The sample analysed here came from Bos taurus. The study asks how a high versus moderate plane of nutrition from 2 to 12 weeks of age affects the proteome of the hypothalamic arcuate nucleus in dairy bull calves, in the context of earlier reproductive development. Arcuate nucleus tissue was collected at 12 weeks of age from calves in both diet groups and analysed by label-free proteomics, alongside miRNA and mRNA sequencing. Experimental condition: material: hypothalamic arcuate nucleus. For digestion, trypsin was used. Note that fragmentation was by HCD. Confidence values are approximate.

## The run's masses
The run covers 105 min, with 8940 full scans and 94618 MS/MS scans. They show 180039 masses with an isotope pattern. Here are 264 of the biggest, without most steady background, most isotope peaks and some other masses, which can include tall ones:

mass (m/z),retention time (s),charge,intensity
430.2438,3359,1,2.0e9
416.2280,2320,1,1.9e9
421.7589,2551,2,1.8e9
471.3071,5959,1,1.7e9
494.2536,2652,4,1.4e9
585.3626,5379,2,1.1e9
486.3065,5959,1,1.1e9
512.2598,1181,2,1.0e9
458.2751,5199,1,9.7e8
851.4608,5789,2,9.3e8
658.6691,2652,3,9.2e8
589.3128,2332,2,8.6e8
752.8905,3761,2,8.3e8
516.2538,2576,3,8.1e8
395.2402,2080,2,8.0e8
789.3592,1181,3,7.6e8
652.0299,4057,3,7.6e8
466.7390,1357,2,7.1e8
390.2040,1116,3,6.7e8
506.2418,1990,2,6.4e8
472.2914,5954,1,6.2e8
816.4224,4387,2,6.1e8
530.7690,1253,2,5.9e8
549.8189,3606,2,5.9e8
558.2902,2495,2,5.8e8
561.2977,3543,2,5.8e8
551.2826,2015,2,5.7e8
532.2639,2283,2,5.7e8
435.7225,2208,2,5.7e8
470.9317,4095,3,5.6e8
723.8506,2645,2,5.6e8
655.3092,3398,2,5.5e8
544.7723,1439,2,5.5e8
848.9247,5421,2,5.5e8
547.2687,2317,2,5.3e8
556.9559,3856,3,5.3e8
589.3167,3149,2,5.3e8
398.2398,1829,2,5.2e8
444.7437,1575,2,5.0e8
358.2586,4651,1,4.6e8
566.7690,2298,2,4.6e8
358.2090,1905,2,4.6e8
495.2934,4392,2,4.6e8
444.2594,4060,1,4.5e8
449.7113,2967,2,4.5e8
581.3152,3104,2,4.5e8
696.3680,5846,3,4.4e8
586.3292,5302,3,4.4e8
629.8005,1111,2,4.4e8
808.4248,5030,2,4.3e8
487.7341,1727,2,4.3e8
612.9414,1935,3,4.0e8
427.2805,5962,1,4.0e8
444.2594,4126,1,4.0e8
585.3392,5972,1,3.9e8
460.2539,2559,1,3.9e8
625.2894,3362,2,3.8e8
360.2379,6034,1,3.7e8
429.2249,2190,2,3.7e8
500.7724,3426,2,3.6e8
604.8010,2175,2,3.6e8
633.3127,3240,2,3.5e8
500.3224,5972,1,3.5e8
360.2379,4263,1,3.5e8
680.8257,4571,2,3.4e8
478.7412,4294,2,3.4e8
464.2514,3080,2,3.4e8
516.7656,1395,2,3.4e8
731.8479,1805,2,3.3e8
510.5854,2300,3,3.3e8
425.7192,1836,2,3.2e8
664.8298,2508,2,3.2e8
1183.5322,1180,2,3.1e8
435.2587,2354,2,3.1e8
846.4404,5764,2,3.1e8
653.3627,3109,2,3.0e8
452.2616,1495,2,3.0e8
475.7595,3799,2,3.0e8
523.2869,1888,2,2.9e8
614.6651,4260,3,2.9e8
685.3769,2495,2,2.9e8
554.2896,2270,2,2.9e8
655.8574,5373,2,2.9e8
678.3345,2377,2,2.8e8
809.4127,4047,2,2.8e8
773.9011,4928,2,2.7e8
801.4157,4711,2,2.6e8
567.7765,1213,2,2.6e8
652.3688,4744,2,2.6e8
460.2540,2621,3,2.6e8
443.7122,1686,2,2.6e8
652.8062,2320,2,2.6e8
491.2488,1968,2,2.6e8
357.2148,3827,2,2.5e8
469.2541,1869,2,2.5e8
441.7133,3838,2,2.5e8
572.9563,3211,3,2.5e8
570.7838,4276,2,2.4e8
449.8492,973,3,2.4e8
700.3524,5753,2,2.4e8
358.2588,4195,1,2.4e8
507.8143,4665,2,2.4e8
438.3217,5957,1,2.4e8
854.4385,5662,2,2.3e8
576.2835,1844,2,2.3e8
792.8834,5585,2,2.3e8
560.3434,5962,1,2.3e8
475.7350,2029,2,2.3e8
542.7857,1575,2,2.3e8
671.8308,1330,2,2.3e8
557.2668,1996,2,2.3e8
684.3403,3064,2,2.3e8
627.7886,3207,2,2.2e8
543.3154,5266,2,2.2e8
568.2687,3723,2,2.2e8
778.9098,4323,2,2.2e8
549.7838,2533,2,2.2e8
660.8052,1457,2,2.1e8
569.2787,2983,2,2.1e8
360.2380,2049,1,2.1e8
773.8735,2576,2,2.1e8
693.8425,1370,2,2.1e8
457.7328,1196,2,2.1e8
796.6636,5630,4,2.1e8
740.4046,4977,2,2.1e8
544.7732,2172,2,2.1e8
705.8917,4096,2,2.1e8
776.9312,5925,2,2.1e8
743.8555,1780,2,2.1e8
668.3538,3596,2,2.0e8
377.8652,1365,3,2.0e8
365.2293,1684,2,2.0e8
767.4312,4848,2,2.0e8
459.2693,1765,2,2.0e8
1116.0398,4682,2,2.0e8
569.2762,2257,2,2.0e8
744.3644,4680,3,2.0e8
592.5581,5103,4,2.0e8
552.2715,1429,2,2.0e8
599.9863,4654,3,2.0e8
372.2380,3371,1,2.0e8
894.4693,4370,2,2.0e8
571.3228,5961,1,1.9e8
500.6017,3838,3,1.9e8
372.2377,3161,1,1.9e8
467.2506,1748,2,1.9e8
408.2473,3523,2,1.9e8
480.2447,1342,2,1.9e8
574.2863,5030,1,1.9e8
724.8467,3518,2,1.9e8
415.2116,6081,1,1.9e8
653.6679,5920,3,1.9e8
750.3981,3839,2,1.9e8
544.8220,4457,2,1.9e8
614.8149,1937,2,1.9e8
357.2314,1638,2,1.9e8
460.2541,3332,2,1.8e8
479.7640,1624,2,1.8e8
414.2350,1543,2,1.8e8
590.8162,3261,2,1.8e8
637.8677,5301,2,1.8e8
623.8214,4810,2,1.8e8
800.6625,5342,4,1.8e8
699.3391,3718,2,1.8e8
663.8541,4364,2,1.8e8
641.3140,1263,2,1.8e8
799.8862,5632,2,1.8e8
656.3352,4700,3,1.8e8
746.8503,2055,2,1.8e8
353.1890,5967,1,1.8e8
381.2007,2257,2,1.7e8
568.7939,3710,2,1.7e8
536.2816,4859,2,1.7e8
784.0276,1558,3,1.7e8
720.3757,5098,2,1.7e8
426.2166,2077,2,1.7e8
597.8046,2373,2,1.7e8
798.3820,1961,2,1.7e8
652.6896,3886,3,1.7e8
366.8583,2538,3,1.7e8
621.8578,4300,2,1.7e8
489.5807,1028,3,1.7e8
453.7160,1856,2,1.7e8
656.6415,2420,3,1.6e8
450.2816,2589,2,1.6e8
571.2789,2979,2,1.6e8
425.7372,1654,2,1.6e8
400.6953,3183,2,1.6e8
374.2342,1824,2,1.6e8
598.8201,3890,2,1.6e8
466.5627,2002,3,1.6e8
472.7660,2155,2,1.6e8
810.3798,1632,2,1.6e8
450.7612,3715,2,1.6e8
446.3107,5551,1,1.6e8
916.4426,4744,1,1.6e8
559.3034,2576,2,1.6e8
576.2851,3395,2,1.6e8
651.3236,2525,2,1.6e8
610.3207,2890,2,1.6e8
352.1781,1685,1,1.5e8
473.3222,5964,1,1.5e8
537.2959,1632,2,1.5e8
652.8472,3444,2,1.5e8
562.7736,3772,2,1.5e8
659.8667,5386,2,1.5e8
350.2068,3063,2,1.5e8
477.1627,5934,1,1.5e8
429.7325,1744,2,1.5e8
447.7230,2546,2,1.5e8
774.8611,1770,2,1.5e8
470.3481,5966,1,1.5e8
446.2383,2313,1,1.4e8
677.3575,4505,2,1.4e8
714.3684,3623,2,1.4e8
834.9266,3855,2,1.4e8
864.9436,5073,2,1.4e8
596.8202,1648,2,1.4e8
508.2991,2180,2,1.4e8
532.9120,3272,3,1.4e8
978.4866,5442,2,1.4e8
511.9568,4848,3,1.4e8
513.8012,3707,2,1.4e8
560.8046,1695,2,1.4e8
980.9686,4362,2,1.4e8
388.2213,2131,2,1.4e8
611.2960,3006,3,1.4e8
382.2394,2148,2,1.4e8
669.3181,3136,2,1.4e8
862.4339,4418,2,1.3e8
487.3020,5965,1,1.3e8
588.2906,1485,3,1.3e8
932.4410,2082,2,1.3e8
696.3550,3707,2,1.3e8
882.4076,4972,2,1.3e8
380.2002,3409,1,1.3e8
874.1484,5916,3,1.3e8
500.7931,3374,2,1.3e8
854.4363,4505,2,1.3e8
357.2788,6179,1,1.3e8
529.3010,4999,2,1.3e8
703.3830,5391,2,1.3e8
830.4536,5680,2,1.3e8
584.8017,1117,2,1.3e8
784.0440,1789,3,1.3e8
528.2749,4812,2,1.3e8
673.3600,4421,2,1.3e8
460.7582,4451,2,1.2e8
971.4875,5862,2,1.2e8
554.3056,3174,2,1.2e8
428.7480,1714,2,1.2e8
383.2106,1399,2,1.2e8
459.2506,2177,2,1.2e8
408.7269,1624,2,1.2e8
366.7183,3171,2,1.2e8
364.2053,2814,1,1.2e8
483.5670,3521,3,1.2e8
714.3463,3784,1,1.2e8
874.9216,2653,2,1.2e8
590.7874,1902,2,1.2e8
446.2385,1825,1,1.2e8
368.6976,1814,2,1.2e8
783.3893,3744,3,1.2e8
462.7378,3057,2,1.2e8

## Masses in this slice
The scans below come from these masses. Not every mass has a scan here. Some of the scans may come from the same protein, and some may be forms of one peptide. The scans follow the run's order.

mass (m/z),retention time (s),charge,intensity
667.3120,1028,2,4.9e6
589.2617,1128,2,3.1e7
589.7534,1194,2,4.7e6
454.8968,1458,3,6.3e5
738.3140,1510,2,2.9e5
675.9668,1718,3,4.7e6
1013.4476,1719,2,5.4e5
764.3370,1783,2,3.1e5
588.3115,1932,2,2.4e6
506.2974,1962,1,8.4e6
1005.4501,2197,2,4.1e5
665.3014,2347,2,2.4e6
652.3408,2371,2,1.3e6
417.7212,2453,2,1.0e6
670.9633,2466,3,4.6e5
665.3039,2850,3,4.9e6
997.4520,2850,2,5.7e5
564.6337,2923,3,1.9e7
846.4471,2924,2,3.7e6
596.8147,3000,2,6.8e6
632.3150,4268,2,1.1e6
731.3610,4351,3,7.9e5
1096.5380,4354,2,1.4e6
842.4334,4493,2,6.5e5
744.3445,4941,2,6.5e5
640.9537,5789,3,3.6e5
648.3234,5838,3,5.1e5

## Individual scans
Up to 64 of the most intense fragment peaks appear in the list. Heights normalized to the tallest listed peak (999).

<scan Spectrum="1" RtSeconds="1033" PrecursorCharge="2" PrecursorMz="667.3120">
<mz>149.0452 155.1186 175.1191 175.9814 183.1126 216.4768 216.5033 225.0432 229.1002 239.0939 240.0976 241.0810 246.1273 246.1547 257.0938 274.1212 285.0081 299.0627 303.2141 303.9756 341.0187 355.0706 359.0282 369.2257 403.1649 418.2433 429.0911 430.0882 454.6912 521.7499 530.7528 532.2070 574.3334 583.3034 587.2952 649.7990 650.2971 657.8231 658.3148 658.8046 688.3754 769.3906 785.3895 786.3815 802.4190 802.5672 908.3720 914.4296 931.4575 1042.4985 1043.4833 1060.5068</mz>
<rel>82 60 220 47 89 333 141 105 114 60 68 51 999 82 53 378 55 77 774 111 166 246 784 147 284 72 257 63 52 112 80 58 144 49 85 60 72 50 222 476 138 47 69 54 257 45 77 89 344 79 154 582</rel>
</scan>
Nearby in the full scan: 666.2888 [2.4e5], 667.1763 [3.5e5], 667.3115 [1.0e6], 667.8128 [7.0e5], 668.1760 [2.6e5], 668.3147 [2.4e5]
Top candidate: C[+57.0215]LEENNGVDKR (moderate); alternatively C[+57.0215]IEENNGVDKR (very weak)
These differ only by I and L, which have the same mass.
Fragment ions for the first candidate: y1 = 175.12; a2 = 246.13; b2 = 274.12; y2 = 303.21; b3 = 403.16; y3 = 418.24; y9-H2O^2+ = 521.75; y9^2+ = 530.75; b4 = 532.21; y5 = 574.33; y10^2+ = 587.30; precursor-H2O^2+ = 658.31; precursor-NH3^2+ = 658.80; y6 = 688.38; y7-NH3 = 785.39; y7 = 802.42; y8-NH3 = 914.43; y8 = 931.46; y9-H2O = 1042.50; y9-NH3 = 1043.48; y9 = 1060.51

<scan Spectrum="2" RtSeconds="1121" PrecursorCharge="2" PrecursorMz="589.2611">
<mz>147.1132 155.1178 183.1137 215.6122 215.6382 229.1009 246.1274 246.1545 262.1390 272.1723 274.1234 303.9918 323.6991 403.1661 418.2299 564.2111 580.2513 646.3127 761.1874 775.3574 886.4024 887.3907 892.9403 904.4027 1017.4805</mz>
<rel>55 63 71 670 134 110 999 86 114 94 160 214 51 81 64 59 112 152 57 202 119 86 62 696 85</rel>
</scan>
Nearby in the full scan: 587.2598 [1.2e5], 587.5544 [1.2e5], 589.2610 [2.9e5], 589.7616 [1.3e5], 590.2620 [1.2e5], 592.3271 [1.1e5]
Top candidate: C[+57.0215]LEENNGVDK (moderate); alternatively C[+57.0215]IEENNGVDK (very weak)
These differ only by I and L, which have the same mass.
Fragment ions for the first candidate: y1 = 147.11; a2 = 246.13; y2 = 262.14; b2 = 274.12; b3 = 403.17; y4 = 418.23; precursor-H2O^2+ = 580.25; y6 = 646.31; y7 = 775.36; y8-H2O = 886.40; y8-NH3 = 887.39; y8 = 904.40; y9 = 1017.48

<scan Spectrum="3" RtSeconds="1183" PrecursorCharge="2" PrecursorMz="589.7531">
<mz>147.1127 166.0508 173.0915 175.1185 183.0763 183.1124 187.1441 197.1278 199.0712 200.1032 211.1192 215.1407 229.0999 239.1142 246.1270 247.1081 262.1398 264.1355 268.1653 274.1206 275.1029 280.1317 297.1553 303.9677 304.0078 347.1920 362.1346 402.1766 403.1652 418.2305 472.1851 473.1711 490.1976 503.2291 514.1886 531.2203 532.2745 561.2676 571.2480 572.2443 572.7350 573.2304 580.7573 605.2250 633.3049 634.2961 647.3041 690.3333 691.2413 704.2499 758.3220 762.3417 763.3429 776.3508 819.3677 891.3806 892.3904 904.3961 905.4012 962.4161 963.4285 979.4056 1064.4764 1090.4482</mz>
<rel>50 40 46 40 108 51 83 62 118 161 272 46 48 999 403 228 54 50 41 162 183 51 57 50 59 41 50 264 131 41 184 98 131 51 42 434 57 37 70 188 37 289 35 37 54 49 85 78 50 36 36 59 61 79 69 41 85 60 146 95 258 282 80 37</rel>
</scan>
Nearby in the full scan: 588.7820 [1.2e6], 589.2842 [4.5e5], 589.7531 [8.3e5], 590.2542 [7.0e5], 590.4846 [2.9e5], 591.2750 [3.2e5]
Top candidate: C[+57.0215]LEEN[+0.9840]NGVDK (weak); alternatively C[+57.0215]IEEN[+0.9840]NGVDK (very weak); alternatively C[+57.0215]IEENN[+0.9840]GVDK (very weak)
Fragment ions for the first candidate: y1 = 147.11; a2 = 246.13; y2 = 262.14; b2 = 274.12; b3 = 403.17; y4 = 418.23; b4-H2O = 514.19; y5 = 532.27; precursor-H2O^2+ = 580.76; y6 = 647.30; y7-H2O = 758.32; y7 = 776.35; y8 = 905.40

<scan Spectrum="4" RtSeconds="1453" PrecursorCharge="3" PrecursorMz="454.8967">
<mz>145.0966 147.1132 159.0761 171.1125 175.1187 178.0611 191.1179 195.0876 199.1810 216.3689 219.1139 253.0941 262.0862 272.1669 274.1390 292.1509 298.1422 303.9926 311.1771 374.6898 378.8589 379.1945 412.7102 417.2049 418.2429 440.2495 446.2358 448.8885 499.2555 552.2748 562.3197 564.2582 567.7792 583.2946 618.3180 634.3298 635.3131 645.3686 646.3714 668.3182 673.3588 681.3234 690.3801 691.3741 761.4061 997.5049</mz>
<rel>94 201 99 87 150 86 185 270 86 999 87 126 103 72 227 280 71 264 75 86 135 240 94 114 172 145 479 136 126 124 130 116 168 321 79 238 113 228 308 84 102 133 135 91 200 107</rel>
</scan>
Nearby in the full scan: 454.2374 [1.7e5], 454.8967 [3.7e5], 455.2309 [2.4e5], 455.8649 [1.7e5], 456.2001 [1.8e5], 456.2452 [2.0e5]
Top candidate: LDHDSLVHSSPR (very strong)
Fragment ions: y1 = 175.12; y5^2+ = 292.15; y10^3+ = 378.86; y11^3+ = 417.20; y4 = 446.24; precursor-H2O^3+ = 448.89; y9^2+ = 499.26; y5 = 583.29; b6 = 681.32; y9 = 997.50

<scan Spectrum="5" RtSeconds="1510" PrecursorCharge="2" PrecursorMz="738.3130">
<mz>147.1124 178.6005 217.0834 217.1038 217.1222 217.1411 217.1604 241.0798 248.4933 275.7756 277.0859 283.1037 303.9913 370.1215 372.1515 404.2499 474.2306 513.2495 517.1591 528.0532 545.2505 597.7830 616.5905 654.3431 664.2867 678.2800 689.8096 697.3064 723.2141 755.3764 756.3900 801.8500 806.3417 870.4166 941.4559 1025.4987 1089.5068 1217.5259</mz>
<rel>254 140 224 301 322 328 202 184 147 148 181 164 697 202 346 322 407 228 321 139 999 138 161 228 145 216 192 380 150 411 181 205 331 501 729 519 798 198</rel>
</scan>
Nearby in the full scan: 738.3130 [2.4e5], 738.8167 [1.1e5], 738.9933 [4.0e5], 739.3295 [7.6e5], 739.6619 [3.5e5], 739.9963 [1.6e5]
Top candidate: EEEM[+15.9949]ADTSYGTVK (very strong)
Fragment ions: y1 = 147.11; b2-H2O = 241.08; b3-H2O = 370.12; y4 = 404.25; b4-H2O = 517.16; y6 = 654.34; y8 = 870.42; y9 = 941.46; y11 = 1217.53

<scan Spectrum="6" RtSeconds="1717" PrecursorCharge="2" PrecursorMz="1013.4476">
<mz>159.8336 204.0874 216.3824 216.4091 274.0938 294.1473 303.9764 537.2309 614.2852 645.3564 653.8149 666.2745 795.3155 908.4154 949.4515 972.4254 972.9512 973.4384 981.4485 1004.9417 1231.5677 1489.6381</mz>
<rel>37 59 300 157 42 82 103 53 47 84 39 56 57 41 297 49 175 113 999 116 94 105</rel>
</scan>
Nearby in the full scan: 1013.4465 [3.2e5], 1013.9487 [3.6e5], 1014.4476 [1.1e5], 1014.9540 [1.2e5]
Top candidate: NRDVEM[+15.9949]GNSVIEENEM[+15.9949]K (strong)
Fragment ions: y2 = 294.15; y4 = 537.23; b5 = 614.29; y5 = 666.27; y6 = 795.32; precursor-CH4SO^2+ = 981.45; b11 = 1231.57; b13 = 1489.64

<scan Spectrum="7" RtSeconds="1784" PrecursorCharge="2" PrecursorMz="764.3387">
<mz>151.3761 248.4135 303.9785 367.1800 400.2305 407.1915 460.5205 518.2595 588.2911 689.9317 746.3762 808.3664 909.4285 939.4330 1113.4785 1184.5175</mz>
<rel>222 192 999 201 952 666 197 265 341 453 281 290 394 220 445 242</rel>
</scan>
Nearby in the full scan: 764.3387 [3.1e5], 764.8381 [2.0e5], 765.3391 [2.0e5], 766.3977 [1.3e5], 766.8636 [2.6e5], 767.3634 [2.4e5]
Top candidate: GASQAGM[+15.9949]TGYGMPRQ (strong)
Fragment ions: y3 = 400.23; y5 = 588.29; y8 = 909.43; y10 = 1113.48; y11 = 1184.52

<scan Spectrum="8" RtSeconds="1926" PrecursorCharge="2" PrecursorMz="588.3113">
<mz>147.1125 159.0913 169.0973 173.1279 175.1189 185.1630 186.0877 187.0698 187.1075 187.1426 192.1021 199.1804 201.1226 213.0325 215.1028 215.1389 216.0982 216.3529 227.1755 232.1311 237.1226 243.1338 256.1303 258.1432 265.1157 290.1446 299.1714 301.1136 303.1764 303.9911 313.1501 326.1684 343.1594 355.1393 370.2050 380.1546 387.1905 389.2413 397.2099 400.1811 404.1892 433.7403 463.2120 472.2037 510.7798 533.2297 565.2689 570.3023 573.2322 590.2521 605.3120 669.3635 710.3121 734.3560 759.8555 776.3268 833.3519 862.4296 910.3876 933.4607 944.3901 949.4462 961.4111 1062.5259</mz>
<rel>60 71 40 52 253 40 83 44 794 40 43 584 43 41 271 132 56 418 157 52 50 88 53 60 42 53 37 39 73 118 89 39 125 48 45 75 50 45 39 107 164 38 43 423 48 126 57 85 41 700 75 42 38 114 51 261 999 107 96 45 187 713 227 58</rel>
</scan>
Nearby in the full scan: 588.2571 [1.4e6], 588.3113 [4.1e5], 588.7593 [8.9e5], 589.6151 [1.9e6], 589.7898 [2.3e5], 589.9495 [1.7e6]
Top candidate: LISQESEIEK (very strong)
Fragment ions: y1 = 147.11; a2 = 199.18; b2 = 227.18; y2-H2O = 258.14; y3 = 389.24; y5 = 605.31; y6 = 734.36; y8 = 949.45; y9 = 1062.53

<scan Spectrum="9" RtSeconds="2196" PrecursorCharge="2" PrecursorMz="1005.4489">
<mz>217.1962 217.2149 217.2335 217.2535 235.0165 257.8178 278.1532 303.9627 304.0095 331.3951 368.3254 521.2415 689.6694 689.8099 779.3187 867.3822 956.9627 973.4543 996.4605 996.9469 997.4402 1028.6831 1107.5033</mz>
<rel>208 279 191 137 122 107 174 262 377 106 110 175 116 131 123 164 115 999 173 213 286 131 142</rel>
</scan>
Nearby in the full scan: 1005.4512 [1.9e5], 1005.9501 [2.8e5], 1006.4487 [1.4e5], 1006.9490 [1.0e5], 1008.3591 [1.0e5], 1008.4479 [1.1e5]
Compared with scan 6, the neutral mass is about 16.00 Da lighter. Moved by the same mass: scan 6's y2 to 278.15, y4 to 521.24, y6 to 779.32.
Top candidate: NRDVEM[+15.9949]GNSVIEENEMK (weak)
Fragment ions: y2 = 278.15; y4 = 521.24; y12-H2O^2+ = 689.81; y6 = 779.32; y8-H2O = 973.45; precursor-H2O^2+ = 996.46; precursor-NH3^2+ = 996.95; precursor-NH3^2+ 13C = 997.44

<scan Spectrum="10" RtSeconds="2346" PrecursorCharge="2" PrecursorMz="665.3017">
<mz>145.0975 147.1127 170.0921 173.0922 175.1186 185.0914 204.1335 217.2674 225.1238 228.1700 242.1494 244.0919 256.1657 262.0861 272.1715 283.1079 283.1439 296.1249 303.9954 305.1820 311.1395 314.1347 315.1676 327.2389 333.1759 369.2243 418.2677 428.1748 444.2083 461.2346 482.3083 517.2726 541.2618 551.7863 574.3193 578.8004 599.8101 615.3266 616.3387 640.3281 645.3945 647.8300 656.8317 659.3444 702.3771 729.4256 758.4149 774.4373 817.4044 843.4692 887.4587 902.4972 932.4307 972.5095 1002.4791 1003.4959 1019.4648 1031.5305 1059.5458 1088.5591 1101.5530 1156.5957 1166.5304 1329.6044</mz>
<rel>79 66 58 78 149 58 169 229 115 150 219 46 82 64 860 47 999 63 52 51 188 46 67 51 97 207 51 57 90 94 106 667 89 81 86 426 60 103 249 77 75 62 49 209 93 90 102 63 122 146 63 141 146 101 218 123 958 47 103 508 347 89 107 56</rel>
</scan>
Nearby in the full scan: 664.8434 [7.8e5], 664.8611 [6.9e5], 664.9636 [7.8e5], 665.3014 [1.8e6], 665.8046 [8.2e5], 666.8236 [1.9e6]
Top candidate: YFSDN[+0.9840]QLQEGK (strong)
Fragment ions: y1 = 147.11; y2 = 204.13; a2 = 283.14; b2 = 311.14; y3-H2O = 315.17; y3 = 333.18; y4-NH3 = 444.21; y4 = 461.23; y5 = 574.32; y6 = 702.38; y7 = 817.40; y8 = 932.43; y9 = 1019.46; y10 = 1166.53

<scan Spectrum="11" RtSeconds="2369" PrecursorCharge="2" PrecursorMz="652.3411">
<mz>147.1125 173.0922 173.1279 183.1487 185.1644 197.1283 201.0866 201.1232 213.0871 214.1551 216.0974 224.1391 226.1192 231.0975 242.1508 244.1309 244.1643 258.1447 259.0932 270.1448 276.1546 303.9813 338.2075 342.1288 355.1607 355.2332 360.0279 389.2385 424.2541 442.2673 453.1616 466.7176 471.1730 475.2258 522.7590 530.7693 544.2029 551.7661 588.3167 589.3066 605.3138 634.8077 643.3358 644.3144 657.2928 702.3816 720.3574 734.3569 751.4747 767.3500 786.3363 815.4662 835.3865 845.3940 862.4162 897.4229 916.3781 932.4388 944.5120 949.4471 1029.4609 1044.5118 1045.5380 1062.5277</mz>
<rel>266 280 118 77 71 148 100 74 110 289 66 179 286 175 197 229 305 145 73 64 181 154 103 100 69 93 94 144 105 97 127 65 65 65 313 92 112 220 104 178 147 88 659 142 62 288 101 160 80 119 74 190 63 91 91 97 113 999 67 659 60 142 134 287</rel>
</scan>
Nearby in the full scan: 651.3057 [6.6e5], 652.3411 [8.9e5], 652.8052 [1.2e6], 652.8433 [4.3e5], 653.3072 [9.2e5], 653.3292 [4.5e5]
Relative to scan 8, this peptide measures about 128.06 Da heavier. Recurring here: scan 8's y1, y3, y5, y6, y8 and y9. Moved by the same mass: scan 8's b2 to 355.23 (b3 here).
Top candidate: QLISQESEIEK (very strong)
Fragment ions: y1 = 147.11; int(IS-CO) = 173.13; int(IS) = 201.12; a2 = 214.16; int(SQ) = 216.10; b2-H2O = 224.14; b2 = 242.15; y2-H2O = 258.14; y2 = 276.15; b3-NH3 = 338.21; b3 = 355.23; y3 = 389.24; b4-H2O = 424.25; b4 = 442.27; y8-NH3^2+ = 466.72; y8^2+ = 475.23; y9-H2O^2+ = 522.76; y10^2+ = 588.32; y5 = 605.31; precursor-H2O^2+ = 643.34; y6 = 734.36; y7-NH3 = 845.39; y7 = 862.42; b8-H2O = 897.42; y8 = 949.45; y9-H2O = 1044.51; y9 = 1062.53

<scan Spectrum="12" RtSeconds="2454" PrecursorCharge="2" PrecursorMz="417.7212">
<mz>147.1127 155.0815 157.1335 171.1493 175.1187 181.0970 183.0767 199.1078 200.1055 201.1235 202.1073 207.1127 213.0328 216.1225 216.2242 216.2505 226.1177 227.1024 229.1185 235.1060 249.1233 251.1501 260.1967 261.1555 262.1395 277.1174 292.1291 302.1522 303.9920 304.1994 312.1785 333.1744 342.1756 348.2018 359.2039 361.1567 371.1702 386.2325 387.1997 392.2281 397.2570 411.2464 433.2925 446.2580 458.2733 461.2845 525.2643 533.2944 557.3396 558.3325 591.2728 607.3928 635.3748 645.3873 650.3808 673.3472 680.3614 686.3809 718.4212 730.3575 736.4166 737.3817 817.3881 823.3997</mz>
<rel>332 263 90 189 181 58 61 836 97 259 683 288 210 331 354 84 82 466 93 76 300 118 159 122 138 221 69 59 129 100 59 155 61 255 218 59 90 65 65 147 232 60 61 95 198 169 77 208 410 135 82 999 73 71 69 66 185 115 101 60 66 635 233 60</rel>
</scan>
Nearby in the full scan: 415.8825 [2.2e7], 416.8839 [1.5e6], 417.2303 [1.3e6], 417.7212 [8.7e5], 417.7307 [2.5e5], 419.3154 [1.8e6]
Top candidate: PGFSIADK (very strong)
Fragment ions: y1 = 147.11; b2 = 155.08; y2 = 262.14; b3 = 302.15; y3 = 333.17; b4-H2O = 371.17; y4 = 446.26; y5 = 533.29; y6 = 680.36; y7 = 737.38

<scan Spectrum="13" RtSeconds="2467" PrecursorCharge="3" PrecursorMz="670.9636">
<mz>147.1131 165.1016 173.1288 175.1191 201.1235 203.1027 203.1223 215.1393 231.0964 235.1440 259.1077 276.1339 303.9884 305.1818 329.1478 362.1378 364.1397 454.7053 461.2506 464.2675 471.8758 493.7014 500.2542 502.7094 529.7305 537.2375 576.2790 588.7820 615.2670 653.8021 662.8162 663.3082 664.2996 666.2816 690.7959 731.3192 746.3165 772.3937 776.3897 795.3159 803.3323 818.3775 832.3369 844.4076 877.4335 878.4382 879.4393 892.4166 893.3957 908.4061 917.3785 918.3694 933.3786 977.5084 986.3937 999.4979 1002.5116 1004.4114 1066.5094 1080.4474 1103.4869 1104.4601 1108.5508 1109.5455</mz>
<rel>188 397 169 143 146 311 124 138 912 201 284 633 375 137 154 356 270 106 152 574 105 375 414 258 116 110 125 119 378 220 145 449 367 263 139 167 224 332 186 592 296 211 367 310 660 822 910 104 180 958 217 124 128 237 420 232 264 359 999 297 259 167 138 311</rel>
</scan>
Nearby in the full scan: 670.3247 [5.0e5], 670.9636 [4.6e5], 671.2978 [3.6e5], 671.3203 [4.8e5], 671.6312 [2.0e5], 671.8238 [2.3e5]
Against scan 6, the neutral mass is about 15.01 Da lighter. Recurring here: that scan's y4, y5 and y6.
Top candidate: N[+0.9840]RDVEMGNSVIEENEM[+15.9949]K (very strong)
Fragment ions: y1 = 147.11; y7^2+ = 454.71; b9-H2O^2+ = 493.70; b9^2+ = 502.71; y4 = 537.24; b5 = 615.27; b12-H2O^2+ = 664.30; y5 = 666.28; y6-CH4SO = 731.32; b6 = 746.32; y6 = 795.32; b7 = 803.33; y7-CH4SO = 844.41; y7 = 908.41; b8 = 917.38; b9-H2O = 986.39; b9 = 1004.41; b10 = 1103.49

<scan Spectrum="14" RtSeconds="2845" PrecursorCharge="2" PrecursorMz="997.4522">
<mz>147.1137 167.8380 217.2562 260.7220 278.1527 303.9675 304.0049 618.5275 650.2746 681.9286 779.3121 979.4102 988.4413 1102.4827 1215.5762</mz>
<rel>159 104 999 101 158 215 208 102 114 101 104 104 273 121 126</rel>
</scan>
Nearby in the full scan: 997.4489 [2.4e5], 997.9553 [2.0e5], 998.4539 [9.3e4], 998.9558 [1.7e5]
Top candidate: NRDVEMGNSVIEENEMK (strong)
Fragment ions: y1 = 147.11; y2 = 278.15; y5 = 650.27; y6 = 779.31; precursor-H2O^2+ = 988.44; b10 = 1102.48; b11 = 1215.58

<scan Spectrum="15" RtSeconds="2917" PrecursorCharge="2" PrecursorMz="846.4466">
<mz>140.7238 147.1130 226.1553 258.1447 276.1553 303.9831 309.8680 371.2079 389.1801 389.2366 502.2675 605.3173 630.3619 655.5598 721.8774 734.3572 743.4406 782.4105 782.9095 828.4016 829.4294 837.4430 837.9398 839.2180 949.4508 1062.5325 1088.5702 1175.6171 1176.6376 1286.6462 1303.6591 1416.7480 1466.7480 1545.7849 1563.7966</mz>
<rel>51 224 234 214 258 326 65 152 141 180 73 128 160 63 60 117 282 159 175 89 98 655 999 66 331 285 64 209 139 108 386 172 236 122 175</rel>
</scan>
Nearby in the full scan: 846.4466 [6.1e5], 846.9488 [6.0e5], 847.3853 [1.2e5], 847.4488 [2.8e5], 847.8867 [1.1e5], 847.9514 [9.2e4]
Relative to scan 11, the neutral mass is about 388.21 Da heavier. Shared peaks include that scan's y1, y2, y3, y5, y6, y8 and y9. Shifted by that mass, divided by the ion's charge: scan 11's b2 to 630.36 (b5 here), b3 to 743.44 (b6 here), y10^2+ to 782.41 (y13^2+ here).
Top candidate: KPYQLISQESEIEK (very strong)
Fragment ions: y1 = 147.11; b2 = 226.16; y2-H2O = 258.14; y2 = 276.16; b3-H2O = 371.21; int(PYQ) = 389.18; y3 = 389.24; int(PYQL) = 502.27; y5 = 605.32; b5 = 630.36; y6 = 734.36; b6 = 743.44; y13^2+ = 782.41; y13^2+ 13C = 782.91; precursor-H2O^2+ = 837.44; precursor-NH3^2+ = 837.94; y8 = 949.45; y9 = 1062.53; y10 = 1175.62; b11-NH3 = 1286.65; b11 = 1303.66; b12 = 1416.75; y12 = 1466.75; b13 = 1545.78; y13 = 1563.80

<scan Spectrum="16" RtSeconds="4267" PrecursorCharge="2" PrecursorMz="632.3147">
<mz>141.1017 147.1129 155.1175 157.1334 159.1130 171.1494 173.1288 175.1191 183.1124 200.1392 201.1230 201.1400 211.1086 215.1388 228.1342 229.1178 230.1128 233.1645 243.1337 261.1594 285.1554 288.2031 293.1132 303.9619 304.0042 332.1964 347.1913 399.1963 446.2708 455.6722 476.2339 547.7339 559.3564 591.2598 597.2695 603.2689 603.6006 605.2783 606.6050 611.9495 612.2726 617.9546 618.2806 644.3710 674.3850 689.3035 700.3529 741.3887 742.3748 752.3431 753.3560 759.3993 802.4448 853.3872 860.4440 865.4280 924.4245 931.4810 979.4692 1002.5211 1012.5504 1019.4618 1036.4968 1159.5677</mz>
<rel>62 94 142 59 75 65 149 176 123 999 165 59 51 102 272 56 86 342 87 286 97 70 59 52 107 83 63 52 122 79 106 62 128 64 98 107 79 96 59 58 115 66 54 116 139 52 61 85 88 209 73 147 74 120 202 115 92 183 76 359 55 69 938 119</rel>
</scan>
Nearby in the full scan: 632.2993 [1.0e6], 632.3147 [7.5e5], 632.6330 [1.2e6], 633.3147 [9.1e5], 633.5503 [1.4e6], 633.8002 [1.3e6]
Top candidate: NIGNLFEEAEK (very strong)
Fragment ions: y1 = 147.11; a2 = 200.14; a2 13C = 201.14; b2-NH3 = 211.11; b2 = 228.13; b3 = 285.16; y3 = 347.19; b4 = 399.20; y4 = 476.23; y5 = 605.28; y6 = 752.34; y7 = 865.43; y8 = 979.47; y9-NH3 = 1019.46; y9 = 1036.50

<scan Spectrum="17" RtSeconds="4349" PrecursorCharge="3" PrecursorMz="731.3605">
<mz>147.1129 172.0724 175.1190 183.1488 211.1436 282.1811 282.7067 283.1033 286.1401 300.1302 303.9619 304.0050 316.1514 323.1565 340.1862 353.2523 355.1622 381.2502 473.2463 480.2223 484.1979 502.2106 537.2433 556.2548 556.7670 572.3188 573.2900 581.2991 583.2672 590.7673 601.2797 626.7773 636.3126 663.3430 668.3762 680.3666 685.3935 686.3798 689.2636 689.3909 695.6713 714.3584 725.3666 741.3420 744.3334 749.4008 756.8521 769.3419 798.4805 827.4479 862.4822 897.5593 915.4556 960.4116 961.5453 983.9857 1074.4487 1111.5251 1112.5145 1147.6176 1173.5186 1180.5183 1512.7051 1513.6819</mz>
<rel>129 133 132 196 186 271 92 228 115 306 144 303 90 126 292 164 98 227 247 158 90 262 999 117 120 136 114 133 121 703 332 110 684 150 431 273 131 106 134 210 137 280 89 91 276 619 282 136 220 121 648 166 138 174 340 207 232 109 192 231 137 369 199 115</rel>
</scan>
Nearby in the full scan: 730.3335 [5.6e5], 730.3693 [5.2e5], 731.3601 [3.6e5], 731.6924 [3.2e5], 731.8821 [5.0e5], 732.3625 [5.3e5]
Top candidate: NGQPLAVPLEVNSEGYM[+15.9949]TTR (strong)
Fragment ions: b2 = 172.07; y1 = 175.12; b3-NH3 = 283.10; b3 = 300.13; b6 = 581.30; b7-NH3 = 663.34; b7 = 680.37; y6 = 744.33; y13^2+ = 756.85; y8 = 960.41; y9 = 1074.45; y10 = 1173.52; y13 = 1512.71
Likely interfering peptide: SDIGEVILVGGM[+15.9949]TR, charge 2, m/z 731.88; its peaks: b3 = 316.15; y4 = 480.22; b5 = 502.21; y5 = 537.24; b6 = 601.28; y6 = 636.31; y7 = 749.40; b8 = 827.45; y8 = 862.48; y9 = 961.55; y11 = 1147.62

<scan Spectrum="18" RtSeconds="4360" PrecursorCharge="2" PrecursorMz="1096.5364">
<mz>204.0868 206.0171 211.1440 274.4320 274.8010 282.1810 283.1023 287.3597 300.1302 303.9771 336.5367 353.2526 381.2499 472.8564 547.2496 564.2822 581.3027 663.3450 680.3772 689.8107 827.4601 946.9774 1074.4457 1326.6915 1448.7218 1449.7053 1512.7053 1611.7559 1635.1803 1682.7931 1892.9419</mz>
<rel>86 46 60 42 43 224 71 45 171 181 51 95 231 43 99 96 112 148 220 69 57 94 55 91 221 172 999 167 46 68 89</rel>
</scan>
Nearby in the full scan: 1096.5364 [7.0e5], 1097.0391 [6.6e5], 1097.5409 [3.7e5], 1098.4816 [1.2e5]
Same neutral mass as scan 17, at another charge and at about the same time. The peaks in common include that scan's b3, b6, b7, y9 and y13.
Top candidate: NGQPLAVPLEVNSEGYM[+15.9949]TTR (strong)
Fragment ions: int(PL) = 211.14; int(PLA) = 282.18; b3-NH3 = 283.10; b3 = 300.13; int(PLAV) = 381.25; b6-NH3 = 564.28; b6 = 581.30; b7-NH3 = 663.35; b7 = 680.38; y17^2+ = 946.98; y9 = 1074.45; b14 = 1448.72; y13 = 1512.71; y14 = 1611.76; y15 = 1682.79; y17 = 1892.94

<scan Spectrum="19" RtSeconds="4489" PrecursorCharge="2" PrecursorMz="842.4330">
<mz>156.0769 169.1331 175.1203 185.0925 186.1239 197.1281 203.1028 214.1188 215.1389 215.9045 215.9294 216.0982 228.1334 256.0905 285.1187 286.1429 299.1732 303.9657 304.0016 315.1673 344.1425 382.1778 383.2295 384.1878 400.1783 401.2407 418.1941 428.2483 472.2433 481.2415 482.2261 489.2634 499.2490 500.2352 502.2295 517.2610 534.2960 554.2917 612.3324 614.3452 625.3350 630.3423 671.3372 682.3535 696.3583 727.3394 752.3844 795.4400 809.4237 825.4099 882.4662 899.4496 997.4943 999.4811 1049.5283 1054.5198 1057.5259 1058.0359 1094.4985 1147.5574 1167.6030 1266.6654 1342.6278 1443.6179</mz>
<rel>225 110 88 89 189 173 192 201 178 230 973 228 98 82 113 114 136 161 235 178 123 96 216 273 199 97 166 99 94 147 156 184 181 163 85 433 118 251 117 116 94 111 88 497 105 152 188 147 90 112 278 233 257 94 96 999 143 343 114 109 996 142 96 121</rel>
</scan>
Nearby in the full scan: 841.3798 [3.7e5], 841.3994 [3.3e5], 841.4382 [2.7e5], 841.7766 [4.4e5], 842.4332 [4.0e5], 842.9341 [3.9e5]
Top candidate: TTTNVLGDSLGAGIVEH (very strong)
Fragment ions: y1 = 156.08; b2-H2O = 185.09; int(NV-CO) = 186.12; b2 = 203.10; int(NV) = 214.12; int(TN) = 216.10; y2 = 285.12; b3-H2O = 286.14; int(LGAG) = 299.17; int(TNV) = 315.17; y3 = 384.19; b4-H2O = 400.18; b4 = 418.19; int(TNVL) = 428.25; a5 = 489.26; y10^2+ = 499.25; b5-NH3 = 500.24; b5 = 517.26; y5 = 554.29; b6-H2O = 612.33; y6 = 625.34; b6 = 630.34; y7 = 682.35; y8 = 795.44; y9 = 882.47; y10 = 997.49; y11 = 1054.52; y12 = 1167.60; y13 = 1266.67

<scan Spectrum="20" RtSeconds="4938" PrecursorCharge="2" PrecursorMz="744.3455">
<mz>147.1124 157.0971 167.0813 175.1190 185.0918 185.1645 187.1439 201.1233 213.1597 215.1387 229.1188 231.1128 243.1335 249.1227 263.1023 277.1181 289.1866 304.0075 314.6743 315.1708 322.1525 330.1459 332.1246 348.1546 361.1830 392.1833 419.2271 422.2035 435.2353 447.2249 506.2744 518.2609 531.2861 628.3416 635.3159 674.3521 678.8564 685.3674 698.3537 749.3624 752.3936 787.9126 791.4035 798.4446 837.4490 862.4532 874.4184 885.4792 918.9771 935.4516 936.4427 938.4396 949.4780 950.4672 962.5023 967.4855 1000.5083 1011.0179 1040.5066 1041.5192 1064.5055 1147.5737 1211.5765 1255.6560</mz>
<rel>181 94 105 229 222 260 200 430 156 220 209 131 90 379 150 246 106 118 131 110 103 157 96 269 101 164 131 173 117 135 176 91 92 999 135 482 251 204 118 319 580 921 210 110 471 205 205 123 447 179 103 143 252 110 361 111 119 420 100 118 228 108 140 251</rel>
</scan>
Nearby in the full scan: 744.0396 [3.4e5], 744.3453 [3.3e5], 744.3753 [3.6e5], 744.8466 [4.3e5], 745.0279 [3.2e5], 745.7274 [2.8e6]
Top candidate: EFFDSLNEAIM[+15.9949]R (very strong)
Fragment ions: y1 = 175.12; a2 = 249.12; b2 = 277.12; y2 = 322.15; y3 = 435.24; y4 = 506.27; y5 = 635.32; y6-CH4SO = 685.37; y6 = 749.36; y7-CH4SO = 798.44; y7 = 862.45; y8-CH4SO = 885.48; y8 = 949.48; y9-CH4SO = 1000.51; y9 = 1064.51; y10-CH4SO = 1147.57; y10 = 1211.58
Likely interfering peptide: DLYANTVLSGGTTM[+15.9949]YPGIADR, charge 3, m/z 744.36; its peaks: b2 = 229.12; y3 = 361.18; b3 = 392.18; y5 = 531.29; y6 = 628.34; y7 = 791.40; y8 = 938.44

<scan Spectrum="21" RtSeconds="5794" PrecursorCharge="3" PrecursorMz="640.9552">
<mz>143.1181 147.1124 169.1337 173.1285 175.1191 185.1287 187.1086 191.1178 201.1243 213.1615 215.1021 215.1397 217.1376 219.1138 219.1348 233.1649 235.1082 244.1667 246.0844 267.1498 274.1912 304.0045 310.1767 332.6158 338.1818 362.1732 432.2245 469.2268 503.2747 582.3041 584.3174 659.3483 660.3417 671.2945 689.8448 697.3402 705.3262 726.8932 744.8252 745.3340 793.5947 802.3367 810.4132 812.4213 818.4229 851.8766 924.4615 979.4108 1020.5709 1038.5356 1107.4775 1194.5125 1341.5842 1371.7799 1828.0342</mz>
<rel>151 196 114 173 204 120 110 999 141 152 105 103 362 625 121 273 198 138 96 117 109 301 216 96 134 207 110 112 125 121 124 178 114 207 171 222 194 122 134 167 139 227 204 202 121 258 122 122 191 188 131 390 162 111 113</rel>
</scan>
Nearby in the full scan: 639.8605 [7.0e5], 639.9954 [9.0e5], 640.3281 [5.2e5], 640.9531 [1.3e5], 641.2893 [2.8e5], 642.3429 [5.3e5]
Top candidate: AFVDFFSQ[+0.9840]C[+57.0215]LHEEYK (strong)
Fragment ions: y1 = 147.11; a2 = 191.12; b2 = 219.11; y2 = 310.18; int(FVD) = 362.17; y10^2+ = 671.29; y5 = 705.33; y11^2+ = 744.83; y12^2+ = 802.34; y13^2+ = 851.88; y8 = 1107.48; y9 = 1194.51; y10 = 1341.58

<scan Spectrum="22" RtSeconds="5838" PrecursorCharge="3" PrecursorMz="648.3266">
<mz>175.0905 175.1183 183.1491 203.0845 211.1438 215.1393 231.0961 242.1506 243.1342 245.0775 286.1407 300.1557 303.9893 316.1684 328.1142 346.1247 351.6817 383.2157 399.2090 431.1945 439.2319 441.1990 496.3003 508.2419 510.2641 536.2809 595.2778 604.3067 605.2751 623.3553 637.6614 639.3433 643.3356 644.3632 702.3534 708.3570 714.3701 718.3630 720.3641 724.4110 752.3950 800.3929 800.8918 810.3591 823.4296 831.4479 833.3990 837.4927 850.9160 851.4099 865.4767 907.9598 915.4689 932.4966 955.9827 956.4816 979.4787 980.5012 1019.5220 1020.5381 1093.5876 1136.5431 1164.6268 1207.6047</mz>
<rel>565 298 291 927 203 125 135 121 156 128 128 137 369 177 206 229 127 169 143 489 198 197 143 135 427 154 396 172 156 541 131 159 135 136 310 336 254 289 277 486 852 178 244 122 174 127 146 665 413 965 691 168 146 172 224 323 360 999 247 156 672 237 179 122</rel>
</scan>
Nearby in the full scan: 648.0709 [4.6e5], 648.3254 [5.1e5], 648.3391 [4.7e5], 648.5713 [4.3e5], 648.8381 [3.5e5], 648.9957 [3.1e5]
Top candidate: ELMLC[+57.0215]YLIKPSTMTDK (weak)
Fragment ions: a2 = 215.14; b2 = 243.13; y5 = 595.28; b6 = 810.36; y14^2+ = 850.92; y9 = 1020.54; b9 = 1164.63
Likely interfering peptide: MALDIEIATYR, charge 2, m/z 648.34; its peaks: y1 = 175.12; b2 = 203.08; b3 = 316.17; b4 = 431.19; y3 = 439.23; y5 = 623.36; y6 = 752.40; y7 = 865.48; y8 = 980.50; y9 = 1093.59

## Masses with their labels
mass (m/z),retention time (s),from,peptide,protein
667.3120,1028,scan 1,C[+57.0215]LEENNGVDKR (I or L uncertain),SLC1A3 (or a close relative)
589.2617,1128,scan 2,C[+57.0215]LEENNGVDK (I or L uncertain),SLC1A3 (or a close relative)
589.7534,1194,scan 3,C[+57.0215]LEEN[+0.9840]NGVDK (site uncertain),SLC1A3 (or a close relative)
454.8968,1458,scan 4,LDHDSLVHSSPR,PTGFRN
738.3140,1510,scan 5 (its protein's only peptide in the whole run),EEEM[+15.9949]ADTSYGTVK,SLC10A4 (rests on one peptide)
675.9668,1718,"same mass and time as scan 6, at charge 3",NRDVEM[+15.9949]GNSVIEENEM[+15.9949]K,SLC1A3
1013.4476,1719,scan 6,NRDVEM[+15.9949]GNSVIEENEM[+15.9949]K,SLC1A3
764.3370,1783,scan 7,GASQAGM[+15.9949]TGYGMPRQ,TAGLN2 (or a close relative)
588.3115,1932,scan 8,LISQESEIEK,SLC1A3
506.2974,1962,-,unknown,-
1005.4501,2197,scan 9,NRDVEM[+15.9949]GNSVIEENEMK (uncertain),"SLC1A3, if the peptide is right"
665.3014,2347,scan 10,YFSDN[+0.9840]QLQEGK,TAGLN2
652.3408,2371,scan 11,QLISQESEIEK,SLC1A3
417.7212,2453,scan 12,PGFSIADK,RPL11
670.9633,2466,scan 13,N[+0.9840]RDVEMGNSVIEENEM[+15.9949]K,SLC1A3
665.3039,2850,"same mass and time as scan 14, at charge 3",NRDVEMGNSVIEENEMK,SLC1A3
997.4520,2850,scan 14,NRDVEMGNSVIEENEMK,SLC1A3
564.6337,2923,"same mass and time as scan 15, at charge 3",KPYQLISQESEIEK,SLC1A3
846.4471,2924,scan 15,KPYQLISQESEIEK,SLC1A3
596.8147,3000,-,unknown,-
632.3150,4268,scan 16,NIGNLFEEAEK,LAMB1
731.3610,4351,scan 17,NGQPLAVPLEVNSEGYM[+15.9949]TTR,BCAM
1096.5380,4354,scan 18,NGQPLAVPLEVNSEGYM[+15.9949]TTR,BCAM
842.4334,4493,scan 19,TTTNVLGDSLGAGIVEH,SLC1A3
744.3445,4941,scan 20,EFFDSLNEAIM[+15.9949]R,SLC1A3
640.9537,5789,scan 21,AFVDFFSQ[+0.9840]C[+57.0215]LHEEYK,HSD17B12
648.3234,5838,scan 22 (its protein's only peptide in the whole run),ELMLC[+57.0215]YLIKPSTMTDK (uncertain),"TSEN2, if the peptide is right (rests on one peptide)"

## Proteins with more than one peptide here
- Scans 1, 2, 3, 6, 8, 11, 13, 14, 15, 19 and 20: 8 peptides of Excitatory amino acid transporter 1 (SLC1A3, P46411). These scans cover residues 269-280, 375-385, 480-496 and 504-534 of its 542 residues. 2 of the peptides could also come from a close relative. Scan 9 may belong here too.
- Scans 7 and 10: 2 peptides of Transgelin-2 (TAGLN2, Q5E9F5). These scans cover residues 161-171 and 183-197 of its 199 residues. 1 of the peptides could also come from a close relative.